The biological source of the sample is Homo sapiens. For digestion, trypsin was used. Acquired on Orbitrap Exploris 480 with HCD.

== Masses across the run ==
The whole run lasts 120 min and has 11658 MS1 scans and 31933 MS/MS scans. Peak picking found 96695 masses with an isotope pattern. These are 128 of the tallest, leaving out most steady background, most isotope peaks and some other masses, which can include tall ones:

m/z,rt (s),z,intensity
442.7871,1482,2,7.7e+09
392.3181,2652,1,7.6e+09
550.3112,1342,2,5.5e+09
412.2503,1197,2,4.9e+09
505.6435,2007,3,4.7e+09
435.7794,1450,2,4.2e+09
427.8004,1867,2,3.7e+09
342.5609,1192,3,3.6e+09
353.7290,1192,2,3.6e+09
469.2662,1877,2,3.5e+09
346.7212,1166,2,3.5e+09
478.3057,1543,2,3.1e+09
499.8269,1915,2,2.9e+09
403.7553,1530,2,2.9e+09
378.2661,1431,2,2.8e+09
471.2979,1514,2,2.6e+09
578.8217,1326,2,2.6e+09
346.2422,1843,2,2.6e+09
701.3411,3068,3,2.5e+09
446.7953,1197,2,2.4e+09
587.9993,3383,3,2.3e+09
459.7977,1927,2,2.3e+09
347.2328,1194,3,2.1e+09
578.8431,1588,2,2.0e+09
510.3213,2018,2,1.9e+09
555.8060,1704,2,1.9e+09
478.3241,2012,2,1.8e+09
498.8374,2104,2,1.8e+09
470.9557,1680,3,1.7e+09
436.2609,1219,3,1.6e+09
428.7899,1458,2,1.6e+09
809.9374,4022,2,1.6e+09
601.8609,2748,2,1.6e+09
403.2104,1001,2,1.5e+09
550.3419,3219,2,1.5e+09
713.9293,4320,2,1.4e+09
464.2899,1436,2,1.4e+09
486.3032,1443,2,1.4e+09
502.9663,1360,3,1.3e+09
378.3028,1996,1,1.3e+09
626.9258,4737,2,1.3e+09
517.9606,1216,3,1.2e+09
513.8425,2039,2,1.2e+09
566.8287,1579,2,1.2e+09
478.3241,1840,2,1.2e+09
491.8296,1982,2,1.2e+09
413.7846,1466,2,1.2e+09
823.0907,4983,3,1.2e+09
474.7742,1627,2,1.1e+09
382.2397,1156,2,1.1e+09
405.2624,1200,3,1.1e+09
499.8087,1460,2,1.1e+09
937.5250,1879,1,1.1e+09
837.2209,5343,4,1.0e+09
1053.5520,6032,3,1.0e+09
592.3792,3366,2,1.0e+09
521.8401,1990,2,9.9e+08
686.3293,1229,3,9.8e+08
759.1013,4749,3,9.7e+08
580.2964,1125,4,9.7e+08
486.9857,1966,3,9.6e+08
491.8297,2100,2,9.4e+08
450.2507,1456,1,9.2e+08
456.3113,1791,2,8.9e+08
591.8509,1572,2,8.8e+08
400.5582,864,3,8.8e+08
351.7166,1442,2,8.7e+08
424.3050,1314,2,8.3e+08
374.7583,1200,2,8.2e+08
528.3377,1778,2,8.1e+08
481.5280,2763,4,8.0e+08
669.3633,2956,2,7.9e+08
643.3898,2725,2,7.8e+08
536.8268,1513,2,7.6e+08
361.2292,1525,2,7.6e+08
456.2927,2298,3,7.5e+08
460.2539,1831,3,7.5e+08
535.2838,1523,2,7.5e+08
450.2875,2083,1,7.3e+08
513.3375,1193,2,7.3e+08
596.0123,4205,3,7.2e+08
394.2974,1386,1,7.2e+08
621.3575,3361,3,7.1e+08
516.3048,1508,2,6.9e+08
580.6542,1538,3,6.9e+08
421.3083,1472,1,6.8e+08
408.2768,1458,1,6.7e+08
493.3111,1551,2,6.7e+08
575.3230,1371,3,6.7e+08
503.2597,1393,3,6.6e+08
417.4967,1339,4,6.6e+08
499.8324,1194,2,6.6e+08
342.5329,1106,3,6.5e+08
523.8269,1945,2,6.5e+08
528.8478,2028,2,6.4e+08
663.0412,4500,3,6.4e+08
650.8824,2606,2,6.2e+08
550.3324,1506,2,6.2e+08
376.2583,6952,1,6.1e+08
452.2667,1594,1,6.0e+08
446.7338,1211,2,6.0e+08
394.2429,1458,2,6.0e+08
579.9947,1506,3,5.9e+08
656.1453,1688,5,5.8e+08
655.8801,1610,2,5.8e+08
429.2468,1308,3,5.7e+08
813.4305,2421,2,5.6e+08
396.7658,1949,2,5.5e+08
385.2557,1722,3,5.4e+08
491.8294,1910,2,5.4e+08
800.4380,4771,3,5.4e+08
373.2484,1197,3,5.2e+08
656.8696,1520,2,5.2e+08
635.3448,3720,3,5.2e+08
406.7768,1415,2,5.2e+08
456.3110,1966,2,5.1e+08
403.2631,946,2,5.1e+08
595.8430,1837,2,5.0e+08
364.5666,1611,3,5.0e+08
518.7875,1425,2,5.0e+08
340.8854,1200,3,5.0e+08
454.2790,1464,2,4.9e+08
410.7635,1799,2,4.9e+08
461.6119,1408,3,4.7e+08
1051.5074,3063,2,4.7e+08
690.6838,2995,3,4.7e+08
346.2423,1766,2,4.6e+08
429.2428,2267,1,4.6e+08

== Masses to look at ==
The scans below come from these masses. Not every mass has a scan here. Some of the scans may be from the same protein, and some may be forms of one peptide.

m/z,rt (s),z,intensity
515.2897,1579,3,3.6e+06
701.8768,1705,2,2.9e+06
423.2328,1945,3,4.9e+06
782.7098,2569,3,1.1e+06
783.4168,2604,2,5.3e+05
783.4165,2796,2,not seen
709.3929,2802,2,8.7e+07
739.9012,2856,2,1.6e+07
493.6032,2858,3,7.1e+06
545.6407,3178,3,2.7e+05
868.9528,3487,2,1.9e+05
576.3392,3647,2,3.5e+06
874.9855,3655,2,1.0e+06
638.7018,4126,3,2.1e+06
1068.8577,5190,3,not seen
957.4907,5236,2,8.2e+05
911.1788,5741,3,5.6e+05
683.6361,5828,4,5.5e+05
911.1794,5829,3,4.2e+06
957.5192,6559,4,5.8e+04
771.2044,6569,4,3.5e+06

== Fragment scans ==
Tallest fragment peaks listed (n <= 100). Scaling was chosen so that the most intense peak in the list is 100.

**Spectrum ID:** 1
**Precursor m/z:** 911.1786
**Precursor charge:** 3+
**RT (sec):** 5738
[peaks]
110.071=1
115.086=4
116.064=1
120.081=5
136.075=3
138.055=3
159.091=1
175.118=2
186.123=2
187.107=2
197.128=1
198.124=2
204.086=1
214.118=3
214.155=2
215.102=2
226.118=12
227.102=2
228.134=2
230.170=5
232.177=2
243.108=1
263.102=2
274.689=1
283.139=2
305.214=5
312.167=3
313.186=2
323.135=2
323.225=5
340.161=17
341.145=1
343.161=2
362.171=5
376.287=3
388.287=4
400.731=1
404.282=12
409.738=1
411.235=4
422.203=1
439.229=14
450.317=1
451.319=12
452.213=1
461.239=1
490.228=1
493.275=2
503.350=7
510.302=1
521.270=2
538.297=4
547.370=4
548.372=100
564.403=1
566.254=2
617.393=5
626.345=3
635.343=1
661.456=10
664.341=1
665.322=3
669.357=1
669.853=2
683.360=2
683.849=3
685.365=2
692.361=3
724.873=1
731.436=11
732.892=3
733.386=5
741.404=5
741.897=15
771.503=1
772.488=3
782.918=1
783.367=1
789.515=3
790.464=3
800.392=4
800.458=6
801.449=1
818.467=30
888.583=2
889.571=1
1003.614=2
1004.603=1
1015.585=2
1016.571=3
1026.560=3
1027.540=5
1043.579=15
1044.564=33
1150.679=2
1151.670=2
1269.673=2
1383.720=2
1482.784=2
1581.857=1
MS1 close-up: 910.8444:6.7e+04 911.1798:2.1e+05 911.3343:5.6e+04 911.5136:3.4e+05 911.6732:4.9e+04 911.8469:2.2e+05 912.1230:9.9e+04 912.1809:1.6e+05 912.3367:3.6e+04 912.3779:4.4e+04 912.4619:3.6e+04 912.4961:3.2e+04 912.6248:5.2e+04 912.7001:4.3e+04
Matched peaks: 120.081 = Imm-F, 186.123 = int. VN-CO, 187.107 = int. DV-CO, 198.124 = int. PQ-CO, 214.118 = int. VN, 215.102 = int. DV, 226.118 = int. PQ, 227.102 = int. PQ(deam), 228.134 = int. VQ, 243.108 = int. QN, 263.102 = int. FD, 274.689 = y2^2, 305.214 = cleaved tag, 313.186 = int. NVV, 340.161 = int. PQN, 343.161 = int. DVQ, 362.171 = int. VFD, 376.287 = a1, 404.282 = b1, 439.229 = int. PQNV, 451.319 = y1, 452.213 = int. PQ(deam)PQ, 461.239 = int. VVFD, 490.228 = int. FDVQ, 503.350 = b2, 538.297 = int. PQNVV, 548.372 = y2, 566.254 = int. PQ(deam)PQN, 617.393 = b3, 661.456 = y3, 665.322 = int. PQ(deam)PQNV, 685.365 = int. PQNVVF, 731.436 = b4, 771.503 = y4-H2O, 772.488 = y4-NH3, 789.515 = y4, 800.458 = b5-H2O, 818.467 = b5, 888.583 = y5, 1003.614 = y6, 1016.571 = a7, 1026.560 = b7-H2O, 1027.540 = b7-NH3, 1044.564 = b7, 1150.679 = y7, 1269.673 = b9, 1383.720 = b10, 1482.784 = b11, 1581.857 = b12
Proposed sequence: (tmtpro)-VVNNSPQ(deam)PQNVVFDVQIPK(tmtpro) (prob. 0.85); (tmtpro)-VVNNSPQPQ(deam)NVVFDVQIPK(tmtpro) (prob. 0.10)
Localization is not certain.

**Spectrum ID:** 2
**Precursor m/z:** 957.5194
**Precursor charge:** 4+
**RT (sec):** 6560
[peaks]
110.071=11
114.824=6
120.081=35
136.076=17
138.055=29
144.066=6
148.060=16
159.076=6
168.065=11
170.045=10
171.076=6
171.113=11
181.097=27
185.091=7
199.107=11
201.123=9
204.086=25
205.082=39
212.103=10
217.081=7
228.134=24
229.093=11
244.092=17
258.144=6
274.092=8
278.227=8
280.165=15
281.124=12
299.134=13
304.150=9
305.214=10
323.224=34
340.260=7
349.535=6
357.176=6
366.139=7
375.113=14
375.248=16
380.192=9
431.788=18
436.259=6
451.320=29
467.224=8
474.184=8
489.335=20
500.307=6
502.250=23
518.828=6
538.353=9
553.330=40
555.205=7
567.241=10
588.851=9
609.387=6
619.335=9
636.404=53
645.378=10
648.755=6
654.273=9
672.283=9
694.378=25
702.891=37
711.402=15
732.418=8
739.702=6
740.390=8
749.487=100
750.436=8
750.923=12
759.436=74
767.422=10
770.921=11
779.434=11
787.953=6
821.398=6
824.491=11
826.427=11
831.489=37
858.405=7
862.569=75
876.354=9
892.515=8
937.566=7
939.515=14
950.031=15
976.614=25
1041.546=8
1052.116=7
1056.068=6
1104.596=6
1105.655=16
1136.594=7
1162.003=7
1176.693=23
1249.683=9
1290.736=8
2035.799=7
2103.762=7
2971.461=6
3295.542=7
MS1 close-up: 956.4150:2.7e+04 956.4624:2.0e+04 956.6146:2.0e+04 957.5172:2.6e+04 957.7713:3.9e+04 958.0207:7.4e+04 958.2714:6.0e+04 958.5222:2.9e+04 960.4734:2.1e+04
Matched peaks: 120.081 = Imm-F, 148.060 = y1, 205.082 = y2, 258.144 = int. TVG, 281.124 = int. PNS-H2O, 299.134 = int. PNS, 304.150 = y3, 305.214 = cleaved tag, 340.260 = int. LII, 357.176 = int. LNE, 375.113 = int. SDGD, 489.335 = b2, 502.250 = y5, 636.404 = b3, 749.487 = b4, 862.569 = b5, 876.354 = y9, 976.614 = b6, 1105.655 = b7, 1176.693 = b8, 1290.736 = b9
Proposed sequence: (tmtpro)-AIFILNEANNLGLLDPNSVSLIILVSDGDPTVGE (prob. 0.90)

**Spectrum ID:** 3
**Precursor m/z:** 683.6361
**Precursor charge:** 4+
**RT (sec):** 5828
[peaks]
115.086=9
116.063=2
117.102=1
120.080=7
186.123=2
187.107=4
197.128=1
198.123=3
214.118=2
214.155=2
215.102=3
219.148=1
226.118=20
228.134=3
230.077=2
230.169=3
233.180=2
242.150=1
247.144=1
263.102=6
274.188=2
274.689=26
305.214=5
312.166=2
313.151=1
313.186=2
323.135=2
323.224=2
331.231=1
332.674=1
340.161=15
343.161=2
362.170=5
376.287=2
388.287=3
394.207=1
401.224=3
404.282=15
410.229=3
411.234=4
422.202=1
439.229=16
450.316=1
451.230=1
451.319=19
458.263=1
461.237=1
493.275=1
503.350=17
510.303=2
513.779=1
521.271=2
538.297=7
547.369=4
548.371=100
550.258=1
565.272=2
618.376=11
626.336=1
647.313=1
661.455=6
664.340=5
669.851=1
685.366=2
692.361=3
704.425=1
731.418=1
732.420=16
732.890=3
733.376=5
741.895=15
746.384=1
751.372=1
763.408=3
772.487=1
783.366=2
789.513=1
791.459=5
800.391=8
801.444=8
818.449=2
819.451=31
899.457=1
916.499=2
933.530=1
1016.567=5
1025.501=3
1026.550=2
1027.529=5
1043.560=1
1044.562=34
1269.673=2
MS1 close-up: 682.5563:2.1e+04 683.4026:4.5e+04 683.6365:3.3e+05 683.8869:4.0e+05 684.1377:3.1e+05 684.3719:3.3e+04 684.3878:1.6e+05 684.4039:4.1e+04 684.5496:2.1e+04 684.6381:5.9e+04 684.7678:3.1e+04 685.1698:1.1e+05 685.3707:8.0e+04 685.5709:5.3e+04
Same neutral mass as scan 1, in a different charge state, but 2 min later. A modification may sit on another residue here, which would move the fragments between the two sites. The peaks in common include that scan's b2, b7, b9, y1, y2, y2^2, y3 and y4.
Matched peaks: 120.080 = Imm-F, 186.123 = int. NV-CO, 187.107 = int. VN(deam)-CO, 198.123 = int. PQ-CO, 214.118 = int. NV, 214.155 = int. QI-CO, 215.102 = int. VN(deam), 219.148 = int. VF-CO, 226.118 = int. PQ, 228.134 = int. VQ, 230.077 = int. N(deam)N, 242.150 = int. QI, 247.144 = int. VF, 263.102 = int. FD, 274.689 = y2^2, 305.214 = cleaved tag, 313.151 = int. SPQ, 313.186 = int. NVV, 331.231 = y3^2, 340.161 = int. PQN, 343.161 = int. DVQ, 362.170 = int. VFD, 376.287 = a1, 404.282 = b1, 439.229 = int. PQNV, 451.230 = int. PQPQ, 451.319 = y1, 461.237 = int. VVFD, 503.350 = b2, 538.297 = int. PQNVV, 548.371 = y2, 565.272 = int. PQPQN, 618.376 = b3, 661.455 = y3, 664.340 = int. PQPQNV, 685.366 = int. PQNVVF, 704.425 = a4, 732.420 = b4, 772.487 = y4-NH3, 789.513 = y4, 791.459 = a5, 801.444 = b5-H2O, 819.451 = b5, 916.499 = b6, 1016.567 = a7, 1026.550 = b7-H2O, 1027.529 = b7-NH3, 1044.562 = b7, 1269.673 = b9
Proposed sequence: (tmtpro)-VVN(deam)NSPQPQNVVFDVQIPK(tmtpro) (prob. 0.95)

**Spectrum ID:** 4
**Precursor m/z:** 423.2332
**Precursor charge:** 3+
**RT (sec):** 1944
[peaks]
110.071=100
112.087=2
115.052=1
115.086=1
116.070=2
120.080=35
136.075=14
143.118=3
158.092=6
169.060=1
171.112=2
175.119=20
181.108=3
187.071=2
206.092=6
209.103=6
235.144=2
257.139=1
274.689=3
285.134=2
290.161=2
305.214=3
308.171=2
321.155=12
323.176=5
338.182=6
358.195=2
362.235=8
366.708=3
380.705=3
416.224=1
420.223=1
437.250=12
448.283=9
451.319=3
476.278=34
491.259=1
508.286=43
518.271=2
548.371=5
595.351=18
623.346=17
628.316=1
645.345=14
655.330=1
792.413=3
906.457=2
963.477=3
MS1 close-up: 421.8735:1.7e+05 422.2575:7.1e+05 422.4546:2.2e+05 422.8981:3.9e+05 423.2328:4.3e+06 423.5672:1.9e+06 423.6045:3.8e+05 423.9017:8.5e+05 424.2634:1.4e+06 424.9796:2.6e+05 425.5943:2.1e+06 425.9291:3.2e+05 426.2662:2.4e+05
Matched peaks: 110.071 = Imm-H, 112.087 = Imm-R-NH3, 120.080 = Imm-F, 136.075 = Imm-Y, 143.118 = int. AV-CO, 158.092 = y1-NH3, 171.112 = int. AV, 175.119 = y1, 181.108 = int. HA-CO, 209.103 = int. HA, 257.139 = int. FH-CO, 285.134 = int. FH, 305.214 = cleaved tag, 308.171 = int. HAV, 321.155 = y2-NH3, 323.176 = y5^2, 338.182 = y2, 362.235 = b1, 380.705 = b4^2, 416.224 = b5^2, 420.223 = y3-NH3, 437.250 = y3, 448.283 = a2, 476.278 = b2, 491.259 = y4-NH3, 508.286 = y4, 595.351 = a3, 623.346 = b3, 628.316 = y5-NH3, 645.345 = y5, 792.413 = y6, 906.457 = y7
Proposed sequence: (tmtpro)-GNFHAVYR (prob. 0.99)

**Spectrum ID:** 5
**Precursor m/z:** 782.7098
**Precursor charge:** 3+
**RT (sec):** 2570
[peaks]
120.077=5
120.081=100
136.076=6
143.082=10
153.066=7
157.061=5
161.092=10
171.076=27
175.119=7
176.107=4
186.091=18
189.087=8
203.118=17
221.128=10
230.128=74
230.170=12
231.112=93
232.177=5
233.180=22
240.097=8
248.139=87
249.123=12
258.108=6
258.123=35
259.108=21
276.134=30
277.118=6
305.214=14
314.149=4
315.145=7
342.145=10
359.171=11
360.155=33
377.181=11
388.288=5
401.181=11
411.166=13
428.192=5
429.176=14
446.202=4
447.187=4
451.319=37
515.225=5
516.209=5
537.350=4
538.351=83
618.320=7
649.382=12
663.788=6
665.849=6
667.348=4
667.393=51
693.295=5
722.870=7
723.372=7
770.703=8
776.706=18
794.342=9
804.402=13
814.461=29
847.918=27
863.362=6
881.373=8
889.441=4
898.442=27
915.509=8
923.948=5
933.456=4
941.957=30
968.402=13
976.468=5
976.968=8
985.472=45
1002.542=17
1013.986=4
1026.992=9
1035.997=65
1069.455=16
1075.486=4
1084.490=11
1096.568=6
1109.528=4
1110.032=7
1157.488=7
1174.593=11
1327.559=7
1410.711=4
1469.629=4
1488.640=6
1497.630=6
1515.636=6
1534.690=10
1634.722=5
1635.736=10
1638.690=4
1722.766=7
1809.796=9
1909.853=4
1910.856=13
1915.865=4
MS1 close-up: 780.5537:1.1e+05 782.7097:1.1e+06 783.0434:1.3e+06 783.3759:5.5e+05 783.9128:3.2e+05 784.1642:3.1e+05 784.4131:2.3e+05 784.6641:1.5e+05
Matched peaks: 120.081 = Imm-F, 136.076 = Imm-Y, 161.092 = int. TS-CO, 171.076 = int. TS-H2O, 189.087 = int. TS, 221.128 = int. FT-CO, 231.112 = int. FT-H2O, 248.139 = a2, 249.123 = int. FT, 258.123 = b2-H2O, 259.108 = b2-NH3, 276.134 = b2, 277.118 = int. FE, 305.214 = cleaved tag, 359.171 = b3-H2O, 360.155 = b3-NH3, 377.181 = b3, 446.202 = b4-H2O, 447.187 = b4-NH3, 451.319 = y1, 538.351 = y2, 649.382 = y3-H2O, 663.788 = b12-H2O^2, 665.849 = y9^2, 667.393 = y3, 722.870 = y10^2, 723.372 = y10^2 M+1, 776.706 = prec-H2O^3, 804.402 = y11^2, 814.461 = y4, 847.918 = y12^2, 889.441 = y13-H2O^2, 898.442 = y13^2, 915.509 = y5, 941.957 = y14^2, 976.468 = y15-H2O^2, 976.968 = y15-NH3^2, 985.472 = y15^2, 1002.542 = y6, 1026.992 = y16-H2O^2, 1035.997 = y16^2, 1109.528 = y17^2, 1110.032 = y17^2 M+1, 1174.593 = y8, 1327.559 = b12-NH3, 1515.636 = b14-NH3
Proposed sequence: QFTSSTSYNRGDSTFESK(tmtpro) (prob. 0.99)

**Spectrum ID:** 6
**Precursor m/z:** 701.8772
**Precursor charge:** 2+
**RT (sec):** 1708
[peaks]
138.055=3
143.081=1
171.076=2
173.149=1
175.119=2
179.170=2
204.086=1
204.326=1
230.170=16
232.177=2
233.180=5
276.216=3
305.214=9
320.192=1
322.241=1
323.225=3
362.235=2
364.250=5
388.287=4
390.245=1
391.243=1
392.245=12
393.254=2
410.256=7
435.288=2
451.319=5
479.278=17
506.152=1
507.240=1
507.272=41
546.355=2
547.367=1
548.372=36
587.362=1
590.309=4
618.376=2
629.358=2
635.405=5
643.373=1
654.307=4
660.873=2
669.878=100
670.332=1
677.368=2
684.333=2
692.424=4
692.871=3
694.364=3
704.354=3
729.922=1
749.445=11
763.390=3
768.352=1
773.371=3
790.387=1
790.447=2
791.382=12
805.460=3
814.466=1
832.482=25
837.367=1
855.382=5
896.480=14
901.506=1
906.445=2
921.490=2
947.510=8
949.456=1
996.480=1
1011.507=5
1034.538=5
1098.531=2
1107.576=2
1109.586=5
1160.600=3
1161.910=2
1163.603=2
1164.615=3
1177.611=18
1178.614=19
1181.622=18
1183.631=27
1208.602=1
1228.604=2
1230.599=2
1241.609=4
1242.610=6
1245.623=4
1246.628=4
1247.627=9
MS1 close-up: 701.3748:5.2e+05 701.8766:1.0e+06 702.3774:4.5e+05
Matched peaks: 305.214 = cleaved tag, 364.250 = a1, 392.245 = b1, 451.319 = y1, 479.278 = a2, 507.272 = b2, 548.372 = y2, 590.309 = b3-CH4SO, 618.376 = y3-NH3, 635.405 = y3, 654.307 = b3, 669.878 = prec-CH4SO^2, 692.424 = y4, 692.871 = prec-H2O^2, 704.354 = b5-CH4SO, 749.445 = y5, 768.352 = b5, 791.382 = b6-CH4SO, 832.482 = y6-CH4SO, 837.367 = b6-H2O, 855.382 = b6, 896.480 = y6, 947.510 = y7-CH4SO, 1011.507 = y7
Proposed sequence: (tmtpro)-SN(deam)M(ox)GGSPK(tmtpro) (prob. 0.99)

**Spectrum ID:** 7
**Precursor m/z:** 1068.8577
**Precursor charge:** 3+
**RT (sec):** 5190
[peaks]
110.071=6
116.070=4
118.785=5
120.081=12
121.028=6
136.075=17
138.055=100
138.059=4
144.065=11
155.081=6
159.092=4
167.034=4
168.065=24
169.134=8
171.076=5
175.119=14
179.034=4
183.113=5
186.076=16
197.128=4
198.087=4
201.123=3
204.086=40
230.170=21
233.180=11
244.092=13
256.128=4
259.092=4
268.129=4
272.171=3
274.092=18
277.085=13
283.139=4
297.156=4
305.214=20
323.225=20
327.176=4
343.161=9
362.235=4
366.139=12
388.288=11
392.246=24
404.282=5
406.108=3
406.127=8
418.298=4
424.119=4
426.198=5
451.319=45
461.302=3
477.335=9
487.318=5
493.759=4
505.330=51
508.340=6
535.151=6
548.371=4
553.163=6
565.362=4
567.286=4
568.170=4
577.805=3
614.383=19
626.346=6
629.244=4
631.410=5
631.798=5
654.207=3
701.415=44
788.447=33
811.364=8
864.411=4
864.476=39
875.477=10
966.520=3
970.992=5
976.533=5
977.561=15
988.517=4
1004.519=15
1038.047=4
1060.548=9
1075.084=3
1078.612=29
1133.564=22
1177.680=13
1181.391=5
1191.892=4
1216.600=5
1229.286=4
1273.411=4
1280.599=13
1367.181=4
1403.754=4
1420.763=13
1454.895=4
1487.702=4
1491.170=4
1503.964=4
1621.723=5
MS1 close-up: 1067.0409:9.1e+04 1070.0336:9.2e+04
Matched peaks: 136.075 = Imm-Y, 305.214 = cleaved tag, 343.161 = int. VDQ, 392.246 = b1, 406.108 = int. EM(ox)M(ox)-H2O, 406.127 = int. EEM(ox), 424.119 = int. EM(ox)M(ox), 451.319 = y1, 477.335 = a2, 487.318 = b2-H2O, 505.330 = b2, 553.163 = int. EEM(ox)M(ox), 614.383 = y2, 629.244 = int. PGESEE, 701.415 = y3, 788.447 = b5, 864.476 = y4, 875.477 = b6, 976.533 = a7, 977.561 = y5, 1004.519 = b7, 1078.612 = y6, 1133.564 = b8, 1177.680 = y7, 1216.600 = b9-CH4SO, 1280.599 = b9, 1420.763 = y9, 1621.723 = b12-CH4SO
Proposed sequence: (tmtpro)-SLPGESEEM(ox)M(ox)EEVDQVTLYSYK(tmtpro) (prob. 0.90)

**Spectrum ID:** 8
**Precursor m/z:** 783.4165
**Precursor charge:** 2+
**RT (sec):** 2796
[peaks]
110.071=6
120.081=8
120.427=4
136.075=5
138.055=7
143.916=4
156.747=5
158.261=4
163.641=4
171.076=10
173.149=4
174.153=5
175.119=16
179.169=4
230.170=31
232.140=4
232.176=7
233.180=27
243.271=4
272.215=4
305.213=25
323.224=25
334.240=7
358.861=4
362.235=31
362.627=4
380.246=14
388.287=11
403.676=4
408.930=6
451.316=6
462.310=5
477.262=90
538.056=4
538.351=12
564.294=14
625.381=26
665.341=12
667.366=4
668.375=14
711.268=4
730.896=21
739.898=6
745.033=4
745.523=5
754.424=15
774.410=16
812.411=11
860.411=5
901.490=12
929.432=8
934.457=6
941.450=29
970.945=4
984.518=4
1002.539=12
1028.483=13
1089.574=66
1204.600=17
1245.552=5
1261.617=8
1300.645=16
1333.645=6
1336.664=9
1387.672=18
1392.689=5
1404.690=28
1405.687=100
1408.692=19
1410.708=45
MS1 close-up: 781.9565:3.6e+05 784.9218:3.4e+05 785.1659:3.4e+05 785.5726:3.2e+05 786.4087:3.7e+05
Matched peaks: 120.081 = Imm-F, 305.213 = cleaved tag, 334.240 = a1, 362.235 = b1, 477.262 = b2, 538.351 = y2, 564.294 = b3, 625.381 = y3, 665.341 = b4, 730.896 = b8^2, 754.424 = y4, 774.410 = prec-H2O^2, 812.411 = b5, 901.490 = y5, 941.450 = b6, 1002.539 = y6, 1028.483 = b7, 1089.574 = y7, 1204.600 = y8
Proposed sequence: (tmtpro)-GDSTFESK(tmtpro)S (prob. 0.99)

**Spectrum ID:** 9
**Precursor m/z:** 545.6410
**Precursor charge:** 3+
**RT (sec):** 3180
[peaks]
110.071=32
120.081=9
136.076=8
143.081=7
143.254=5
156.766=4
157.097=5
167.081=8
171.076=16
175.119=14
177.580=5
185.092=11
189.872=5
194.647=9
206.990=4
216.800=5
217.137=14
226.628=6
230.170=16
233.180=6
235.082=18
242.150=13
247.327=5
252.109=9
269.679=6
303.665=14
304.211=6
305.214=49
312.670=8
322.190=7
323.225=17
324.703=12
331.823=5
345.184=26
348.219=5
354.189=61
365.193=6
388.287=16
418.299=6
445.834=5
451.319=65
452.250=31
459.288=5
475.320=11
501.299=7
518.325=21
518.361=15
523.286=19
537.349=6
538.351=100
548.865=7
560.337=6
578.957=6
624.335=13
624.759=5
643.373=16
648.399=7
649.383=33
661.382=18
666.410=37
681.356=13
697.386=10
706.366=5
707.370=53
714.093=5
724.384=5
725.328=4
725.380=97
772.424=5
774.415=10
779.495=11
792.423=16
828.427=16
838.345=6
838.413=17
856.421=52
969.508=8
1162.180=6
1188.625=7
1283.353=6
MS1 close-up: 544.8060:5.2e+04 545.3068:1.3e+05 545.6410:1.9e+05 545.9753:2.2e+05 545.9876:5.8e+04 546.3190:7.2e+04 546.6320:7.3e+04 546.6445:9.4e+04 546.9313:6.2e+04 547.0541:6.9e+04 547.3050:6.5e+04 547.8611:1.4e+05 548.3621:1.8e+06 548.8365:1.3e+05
Matched peaks: 242.150 = int. IQ, 269.679 = y2^2, 305.214 = cleaved tag, 324.703 = y3-H2O^2, 451.319 = y1, 452.250 = b1, 459.288 = b2-CH4SO, 523.286 = b2, 538.351 = y2, 560.337 = b3-CH4SO, 624.335 = b3, 648.399 = y3-H2O, 649.383 = y3-NH3, 661.382 = b4-CH4SO, 666.410 = y3, 697.386 = a4, 707.370 = b4-H2O, 725.380 = b4, 779.495 = y4, 792.423 = b5-CH4SO, 828.427 = a5, 838.413 = b5-H2O, 856.421 = b5, 969.508 = b6
Proposed sequence: (tmtpro)-M(ox)ATTMIQSK(tmtpro) (prob. 0.99)

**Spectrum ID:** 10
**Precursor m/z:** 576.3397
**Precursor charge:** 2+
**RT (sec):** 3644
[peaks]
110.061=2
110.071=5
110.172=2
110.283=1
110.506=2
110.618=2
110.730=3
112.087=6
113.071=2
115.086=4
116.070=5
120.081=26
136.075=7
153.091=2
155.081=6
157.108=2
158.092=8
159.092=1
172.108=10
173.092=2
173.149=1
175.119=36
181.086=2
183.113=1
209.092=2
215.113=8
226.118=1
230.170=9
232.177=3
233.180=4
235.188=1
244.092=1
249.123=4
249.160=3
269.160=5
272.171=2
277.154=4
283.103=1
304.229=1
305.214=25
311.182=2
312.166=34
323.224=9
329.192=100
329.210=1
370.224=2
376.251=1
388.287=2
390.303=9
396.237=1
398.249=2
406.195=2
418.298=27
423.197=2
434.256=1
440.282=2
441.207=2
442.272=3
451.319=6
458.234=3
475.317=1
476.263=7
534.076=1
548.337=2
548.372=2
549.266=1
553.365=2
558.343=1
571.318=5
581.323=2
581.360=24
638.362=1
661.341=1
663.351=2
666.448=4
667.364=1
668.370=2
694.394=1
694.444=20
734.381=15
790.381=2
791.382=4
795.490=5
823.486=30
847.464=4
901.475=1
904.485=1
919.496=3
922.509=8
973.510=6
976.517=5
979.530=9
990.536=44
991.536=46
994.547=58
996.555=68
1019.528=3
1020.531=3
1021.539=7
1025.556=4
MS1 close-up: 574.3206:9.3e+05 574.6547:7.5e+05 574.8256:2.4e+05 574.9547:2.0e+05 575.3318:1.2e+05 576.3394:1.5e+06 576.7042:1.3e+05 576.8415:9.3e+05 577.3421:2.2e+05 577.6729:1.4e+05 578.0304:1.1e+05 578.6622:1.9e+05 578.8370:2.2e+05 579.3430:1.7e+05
Matched peaks: 112.087 = Imm-R-NH3, 136.075 = Imm-Y, 155.081 = int. PG, 157.108 = y1-H2O, 158.092 = y1-NH3, 175.119 = y1, 215.113 = y2-NH3, 249.160 = int. YL-CO, 277.154 = int. YL, 305.214 = cleaved tag, 311.182 = y3-H2O, 312.166 = y3-NH3, 329.192 = y3, 390.303 = a1, 406.195 = int. YLQ(deam), 418.298 = b1, 441.207 = y4-NH3, 458.234 = y4, 553.365 = a2, 571.318 = y5, 581.360 = b2, 666.448 = a3, 694.444 = b3, 734.381 = y6, 795.490 = a4, 823.486 = b4
Proposed sequence: (tmtpro)-IYLQ(deam)PGR (prob. 0.98)

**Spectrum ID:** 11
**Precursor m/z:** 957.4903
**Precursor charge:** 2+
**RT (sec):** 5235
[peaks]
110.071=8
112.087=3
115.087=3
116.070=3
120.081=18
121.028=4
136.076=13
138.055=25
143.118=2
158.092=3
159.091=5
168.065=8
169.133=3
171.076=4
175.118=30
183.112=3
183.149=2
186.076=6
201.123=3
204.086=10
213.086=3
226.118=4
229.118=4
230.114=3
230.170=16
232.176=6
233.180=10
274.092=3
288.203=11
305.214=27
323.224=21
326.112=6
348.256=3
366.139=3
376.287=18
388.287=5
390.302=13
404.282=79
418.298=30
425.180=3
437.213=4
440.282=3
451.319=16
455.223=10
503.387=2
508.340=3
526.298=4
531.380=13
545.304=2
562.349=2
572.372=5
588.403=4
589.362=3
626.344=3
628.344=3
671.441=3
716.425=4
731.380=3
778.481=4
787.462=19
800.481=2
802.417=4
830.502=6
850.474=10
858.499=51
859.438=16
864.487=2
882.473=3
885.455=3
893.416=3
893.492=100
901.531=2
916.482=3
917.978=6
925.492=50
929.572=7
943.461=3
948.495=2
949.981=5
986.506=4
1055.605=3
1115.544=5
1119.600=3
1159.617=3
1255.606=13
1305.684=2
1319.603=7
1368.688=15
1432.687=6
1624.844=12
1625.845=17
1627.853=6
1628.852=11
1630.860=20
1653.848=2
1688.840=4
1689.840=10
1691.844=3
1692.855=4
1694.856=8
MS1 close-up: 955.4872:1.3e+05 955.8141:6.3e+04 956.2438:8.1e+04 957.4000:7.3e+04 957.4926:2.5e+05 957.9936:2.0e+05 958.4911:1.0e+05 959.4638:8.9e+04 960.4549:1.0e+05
Matched peaks: 112.087 = Imm-R-NH3, 158.092 = y1-NH3, 159.091 = Imm-W, 175.118 = y1, 288.203 = y2, 305.214 = cleaved tag, 390.302 = a1, 418.298 = b1, 503.387 = a2, 531.380 = b2, 545.304 = y4, 588.403 = b3, 671.441 = b4-CH4SO, 731.380 = y5, 800.481 = b5-CH4SO, 802.417 = y6, 864.487 = b5, 885.455 = y7-CH4SO, 901.531 = b6-CH4SO, 925.492 = prec-CH4SO^2, 948.495 = prec-H2O^2, 986.506 = y8-CH4SO, 1115.544 = y9-CH4SO, 1119.600 = b8-CH4SO, 1305.684 = b9-CH4SO, 1319.603 = y11-CH4SO, 1432.687 = y12-CH4SO
Proposed sequence: (tmtpro)-LLGM(ox)ETM(ox)AWQEIR (prob. 0.90)

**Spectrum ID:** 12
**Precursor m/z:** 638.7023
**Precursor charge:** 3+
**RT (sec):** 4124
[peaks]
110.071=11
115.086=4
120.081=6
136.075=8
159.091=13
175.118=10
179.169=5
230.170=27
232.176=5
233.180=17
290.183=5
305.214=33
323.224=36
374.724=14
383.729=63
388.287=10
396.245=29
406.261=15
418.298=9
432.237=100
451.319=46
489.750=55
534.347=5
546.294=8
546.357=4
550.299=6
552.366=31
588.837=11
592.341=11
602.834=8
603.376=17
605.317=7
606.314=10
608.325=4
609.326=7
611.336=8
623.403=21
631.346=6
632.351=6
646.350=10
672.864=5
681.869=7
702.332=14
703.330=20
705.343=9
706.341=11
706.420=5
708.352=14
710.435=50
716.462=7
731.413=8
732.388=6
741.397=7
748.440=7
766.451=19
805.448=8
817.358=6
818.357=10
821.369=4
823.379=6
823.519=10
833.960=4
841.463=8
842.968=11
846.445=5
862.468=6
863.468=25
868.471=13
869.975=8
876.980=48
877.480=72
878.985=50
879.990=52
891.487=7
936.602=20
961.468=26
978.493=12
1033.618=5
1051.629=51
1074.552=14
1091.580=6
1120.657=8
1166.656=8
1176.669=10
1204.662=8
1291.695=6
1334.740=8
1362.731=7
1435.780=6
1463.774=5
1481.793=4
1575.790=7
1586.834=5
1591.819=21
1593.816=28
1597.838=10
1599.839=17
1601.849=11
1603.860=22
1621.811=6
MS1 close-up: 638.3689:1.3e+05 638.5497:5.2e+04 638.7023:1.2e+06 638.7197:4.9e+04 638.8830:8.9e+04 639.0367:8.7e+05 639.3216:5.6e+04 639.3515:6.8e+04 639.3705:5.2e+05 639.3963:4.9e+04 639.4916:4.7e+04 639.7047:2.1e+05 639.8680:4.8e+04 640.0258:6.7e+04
Matched peaks: 159.091 = Imm-W, 305.214 = cleaved tag, 374.724 = b3^2, 406.261 = b1, 432.237 = b4^2, 451.319 = y1, 489.750 = b5^2, 546.294 = b6^2, 552.366 = y2, 592.341 = b2, 602.834 = b7^2, 623.403 = y3, 646.350 = b8^2, 672.864 = b9-H2O^2, 681.869 = b9^2, 710.435 = y4, 731.413 = b3-NH3, 732.388 = b10^2, 748.440 = b3, 823.519 = y5, 846.445 = b4-NH3, 863.468 = b4, 936.602 = y6, 961.468 = b5-NH3, 978.493 = b5, 1033.618 = y7-H2O, 1051.629 = y7, 1074.552 = b6-NH3, 1091.580 = b6, 1166.656 = y8, 1176.669 = a7, 1204.662 = b7, 1291.695 = b8, 1334.740 = a9, 1362.731 = b9, 1435.780 = a10, 1463.774 = b10
Proposed sequence: (tmtpro)-TWRN(deam)DLISATK(tmtpro) (prob. 0.99)

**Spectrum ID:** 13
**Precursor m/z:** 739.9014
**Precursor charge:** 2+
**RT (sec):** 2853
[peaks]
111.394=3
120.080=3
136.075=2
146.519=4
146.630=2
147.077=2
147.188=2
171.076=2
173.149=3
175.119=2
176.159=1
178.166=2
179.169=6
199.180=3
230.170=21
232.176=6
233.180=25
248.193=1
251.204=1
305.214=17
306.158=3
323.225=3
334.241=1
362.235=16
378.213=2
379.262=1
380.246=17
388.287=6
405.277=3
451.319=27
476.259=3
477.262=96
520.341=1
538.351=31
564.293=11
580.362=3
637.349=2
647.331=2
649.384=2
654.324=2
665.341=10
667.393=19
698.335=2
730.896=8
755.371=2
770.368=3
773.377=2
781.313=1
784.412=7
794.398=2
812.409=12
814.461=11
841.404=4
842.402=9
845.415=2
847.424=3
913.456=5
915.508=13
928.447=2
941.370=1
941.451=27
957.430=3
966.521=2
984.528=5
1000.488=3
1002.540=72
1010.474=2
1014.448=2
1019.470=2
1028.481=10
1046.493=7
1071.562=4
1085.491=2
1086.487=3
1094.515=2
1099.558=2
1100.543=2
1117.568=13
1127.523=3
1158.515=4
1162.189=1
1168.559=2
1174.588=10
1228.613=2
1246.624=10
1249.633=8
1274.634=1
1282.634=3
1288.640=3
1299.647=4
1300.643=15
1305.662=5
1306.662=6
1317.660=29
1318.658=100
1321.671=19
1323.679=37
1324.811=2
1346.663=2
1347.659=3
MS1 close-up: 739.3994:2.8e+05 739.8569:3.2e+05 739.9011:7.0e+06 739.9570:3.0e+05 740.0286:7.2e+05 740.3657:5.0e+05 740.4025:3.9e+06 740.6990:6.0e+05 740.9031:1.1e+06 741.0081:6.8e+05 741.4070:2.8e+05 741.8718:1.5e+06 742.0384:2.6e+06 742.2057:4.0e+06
Against scan 8, the neutral mass is about 87.03 Da lighter. The peaks in common include that scan's b1, b2, b3, b4, b5, b6 and b7. Shifted by that mass: scan 8's y2 to 451.319 (y1 here), y3 to 538.351 (y2 here), y4 to 667.393 (y3 here), y5 to 814.461 (y4 here), y6 to 915.508 (y5 here).
Matched peaks: 120.080 = Imm-F, 305.214 = cleaved tag, 334.241 = a1, 362.235 = b1, 451.319 = y1, 477.262 = b2, 520.341 = y2-H2O, 538.351 = y2, 564.293 = b3, 637.349 = a4, 647.331 = b4-H2O, 649.384 = y3-H2O, 665.341 = b4, 667.393 = y3, 730.896 = prec-H2O^2, 784.412 = a5, 794.398 = b5-H2O, 812.409 = b5, 814.461 = y4, 913.456 = a6, 915.508 = y5, 941.451 = b6, 984.528 = y6-H2O, 1000.488 = a7, 1002.540 = y6, 1010.474 = b7-H2O, 1028.481 = b7, 1099.558 = y7-H2O, 1100.543 = y7-NH3, 1117.568 = y7
Proposed sequence: (tmtpro)-GDSTFESK(tmtpro) (prob. 0.99)

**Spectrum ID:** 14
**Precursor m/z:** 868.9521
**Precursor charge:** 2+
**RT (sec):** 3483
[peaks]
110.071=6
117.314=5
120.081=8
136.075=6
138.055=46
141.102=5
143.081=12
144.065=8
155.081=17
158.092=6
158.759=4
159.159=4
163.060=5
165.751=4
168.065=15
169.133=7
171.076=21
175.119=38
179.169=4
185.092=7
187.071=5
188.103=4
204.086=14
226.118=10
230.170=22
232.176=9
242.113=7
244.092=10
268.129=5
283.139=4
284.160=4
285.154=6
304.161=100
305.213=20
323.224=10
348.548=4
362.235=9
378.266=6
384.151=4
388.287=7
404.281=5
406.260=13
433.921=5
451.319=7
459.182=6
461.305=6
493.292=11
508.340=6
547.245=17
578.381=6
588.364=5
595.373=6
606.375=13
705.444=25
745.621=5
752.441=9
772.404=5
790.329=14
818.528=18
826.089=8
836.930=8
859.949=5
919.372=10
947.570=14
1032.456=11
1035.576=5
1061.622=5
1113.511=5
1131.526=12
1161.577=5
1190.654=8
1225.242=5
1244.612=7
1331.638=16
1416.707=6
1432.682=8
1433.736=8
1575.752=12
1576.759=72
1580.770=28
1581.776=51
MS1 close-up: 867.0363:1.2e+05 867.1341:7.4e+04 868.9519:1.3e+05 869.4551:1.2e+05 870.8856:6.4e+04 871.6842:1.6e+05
Matched peaks: 158.092 = y1-NH3, 175.119 = y1, 244.092 = int. AGD, 304.161 = y2, 305.213 = cleaved tag, 378.266 = a1, 406.260 = b1, 459.182 = y4-NH3, 493.292 = b2, 547.245 = y5, 578.381 = a3, 588.364 = b3-H2O, 606.375 = b3, 705.444 = b4, 790.329 = y7, 818.528 = b5, 859.949 = prec-H2O^2, 919.372 = y8, 947.570 = b6, 1032.456 = y9, 1061.622 = b7, 1113.511 = y10-H2O, 1131.526 = y10, 1190.654 = b8, 1244.612 = y11, 1331.638 = y12, 1416.707 = b11-NH3, 1433.736 = b11
Proposed sequence: (tmtpro)-TSLVIENEAGDER (prob. 0.99)

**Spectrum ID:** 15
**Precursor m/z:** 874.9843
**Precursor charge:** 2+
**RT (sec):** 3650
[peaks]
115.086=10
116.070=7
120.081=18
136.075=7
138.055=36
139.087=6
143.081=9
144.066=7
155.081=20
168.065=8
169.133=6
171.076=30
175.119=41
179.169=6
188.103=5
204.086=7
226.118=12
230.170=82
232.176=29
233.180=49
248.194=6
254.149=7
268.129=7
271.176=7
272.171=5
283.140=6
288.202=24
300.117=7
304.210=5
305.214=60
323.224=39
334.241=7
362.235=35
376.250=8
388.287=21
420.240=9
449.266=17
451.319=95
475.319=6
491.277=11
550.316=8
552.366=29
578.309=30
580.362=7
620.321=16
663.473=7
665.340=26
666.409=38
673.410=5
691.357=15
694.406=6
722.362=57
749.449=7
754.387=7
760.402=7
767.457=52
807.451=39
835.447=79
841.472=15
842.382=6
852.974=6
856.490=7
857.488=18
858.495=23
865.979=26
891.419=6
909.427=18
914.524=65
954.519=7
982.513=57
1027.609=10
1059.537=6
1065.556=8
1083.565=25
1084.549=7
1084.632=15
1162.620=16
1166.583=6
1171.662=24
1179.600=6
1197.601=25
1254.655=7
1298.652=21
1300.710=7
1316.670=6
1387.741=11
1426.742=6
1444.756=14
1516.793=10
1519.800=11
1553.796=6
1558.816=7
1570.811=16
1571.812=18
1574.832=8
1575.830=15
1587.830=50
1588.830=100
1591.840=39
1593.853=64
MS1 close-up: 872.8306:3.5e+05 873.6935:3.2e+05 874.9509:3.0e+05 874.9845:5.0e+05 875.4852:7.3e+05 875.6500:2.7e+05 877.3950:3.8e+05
Matched peaks: 120.081 = Imm-F, 305.214 = cleaved tag, 334.241 = a1, 362.235 = b1, 449.266 = b2, 451.319 = y1, 550.316 = a3, 552.366 = y2, 578.309 = b3, 665.340 = b4, 666.409 = y3, 722.362 = b5, 749.449 = y4-H2O, 767.457 = y4, 807.451 = a6, 835.447 = b6, 865.979 = prec-H2O^2, 914.524 = y5, 954.519 = a7, 982.513 = b7, 1027.609 = y6, 1065.556 = b8-H2O, 1083.565 = b8, 1084.632 = y7, 1171.662 = y8, 1179.600 = b9-H2O, 1197.601 = b9, 1298.652 = b10, 1300.710 = y9, 1387.741 = y10
Proposed sequence: (tmtpro)-GSESGIFTNTK(tmtpro) (prob. 0.99)

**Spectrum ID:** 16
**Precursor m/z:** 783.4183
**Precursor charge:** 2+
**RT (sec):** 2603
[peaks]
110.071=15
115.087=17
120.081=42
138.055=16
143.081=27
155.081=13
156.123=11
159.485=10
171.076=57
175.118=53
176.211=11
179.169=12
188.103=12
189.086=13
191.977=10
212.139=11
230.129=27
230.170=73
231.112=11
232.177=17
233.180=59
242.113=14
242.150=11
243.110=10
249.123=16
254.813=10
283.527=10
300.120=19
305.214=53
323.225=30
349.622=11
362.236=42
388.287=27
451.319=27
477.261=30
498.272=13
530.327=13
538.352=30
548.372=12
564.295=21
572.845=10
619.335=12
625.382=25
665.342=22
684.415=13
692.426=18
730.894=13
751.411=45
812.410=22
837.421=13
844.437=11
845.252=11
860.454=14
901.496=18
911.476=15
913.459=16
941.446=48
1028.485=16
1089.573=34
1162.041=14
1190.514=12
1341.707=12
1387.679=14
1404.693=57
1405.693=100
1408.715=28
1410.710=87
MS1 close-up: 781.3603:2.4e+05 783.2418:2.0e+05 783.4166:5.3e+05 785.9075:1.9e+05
Same precursor as scan 8, but 3 min earlier. Recurring here: that scan's b5, b6, b7, b8^2, y2, y3, y5 and y7.
Matched peaks: 120.081 = Imm-F, 305.214 = cleaved tag, 362.236 = b1, 477.261 = b2, 538.352 = y2, 564.295 = b3, 625.382 = y3, 665.342 = b4, 730.894 = b8^2, 812.410 = b5, 901.496 = y5, 913.459 = a6, 941.446 = b6, 1028.485 = b7, 1089.573 = y7
Proposed sequence: (tmtpro)-GDSTFESK(tmtpro)S (prob. 0.99)

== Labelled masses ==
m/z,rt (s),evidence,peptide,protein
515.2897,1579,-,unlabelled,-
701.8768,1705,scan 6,(tmtpro)-SN(deam)M(ox)GGSPK(tmtpro),C2
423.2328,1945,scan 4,(tmtpro)-GNFHAVYR,S100A8
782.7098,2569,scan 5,QFTSSTSYNRGDSTFESK(tmtpro),FGA
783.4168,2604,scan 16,(tmtpro)-GDSTFESK(tmtpro)S,FGA
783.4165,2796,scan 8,(tmtpro)-GDSTFESK(tmtpro)S,FGA
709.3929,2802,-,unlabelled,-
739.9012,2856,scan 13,(tmtpro)-GDSTFESK(tmtpro),FGA
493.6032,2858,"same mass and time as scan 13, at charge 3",(tmtpro)-GDSTFESK(tmtpro),FGA
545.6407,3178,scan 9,(tmtpro)-M(ox)ATTMIQSK(tmtpro),ITIH2
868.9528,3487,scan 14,(tmtpro)-TSLVIENEAGDER,ITIH2
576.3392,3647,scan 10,(tmtpro)-IYLQ(deam)PGR,ITIH2
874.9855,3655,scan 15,(tmtpro)-GSESGIFTNTK(tmtpro),FGA
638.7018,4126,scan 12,(tmtpro)-TWRN(deam)DLISATK(tmtpro),ITIH2
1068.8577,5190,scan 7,(tmtpro)-SLPGESEEM(ox)M(ox)EEVDQVTLYSYK(tmtpro),ITIH2
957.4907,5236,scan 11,(tmtpro)-LLGM(ox)ETM(ox)AWQEIR,C2
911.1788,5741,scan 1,(tmtpro)-VVNNSPQ(deam)PQNVVFDVQIPK(tmtpro) (site uncertain),ITIH2
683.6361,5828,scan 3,(tmtpro)-VVN(deam)NSPQPQNVVFDVQIPK(tmtpro),ITIH2
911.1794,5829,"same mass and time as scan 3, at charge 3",(tmtpro)-VVN(deam)NSPQPQNVVFDVQIPK(tmtpro),ITIH2
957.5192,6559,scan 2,(tmtpro)-AIFILNEANNLGLLDPNSVSLIILVSDGDPTVGE,ITIH2
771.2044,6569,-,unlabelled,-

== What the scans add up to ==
- Scans 1, 2, 3, 7, 9, 10, 12 and 14: 7 peptides of Inter-alpha-trypsin inhibitor heavy chain H2 (ITIH2, P19823). These scans cover residues 55-76, 85-112, 198-204, 357-367, 395-428 and 626-638 of its 946 residues.
- Scans 5, 8, 13, 15 and 16: 4 peptides of Fibrinogen alpha chain (FGA, P02671). These scans cover residues 548-558 and 582-600 of its 866 residues.
- Scans 6 and 11: 2 peptides of Complement C2 (C2, P06681). These scans cover residues 356-368 and 379-386 of its 752 residues.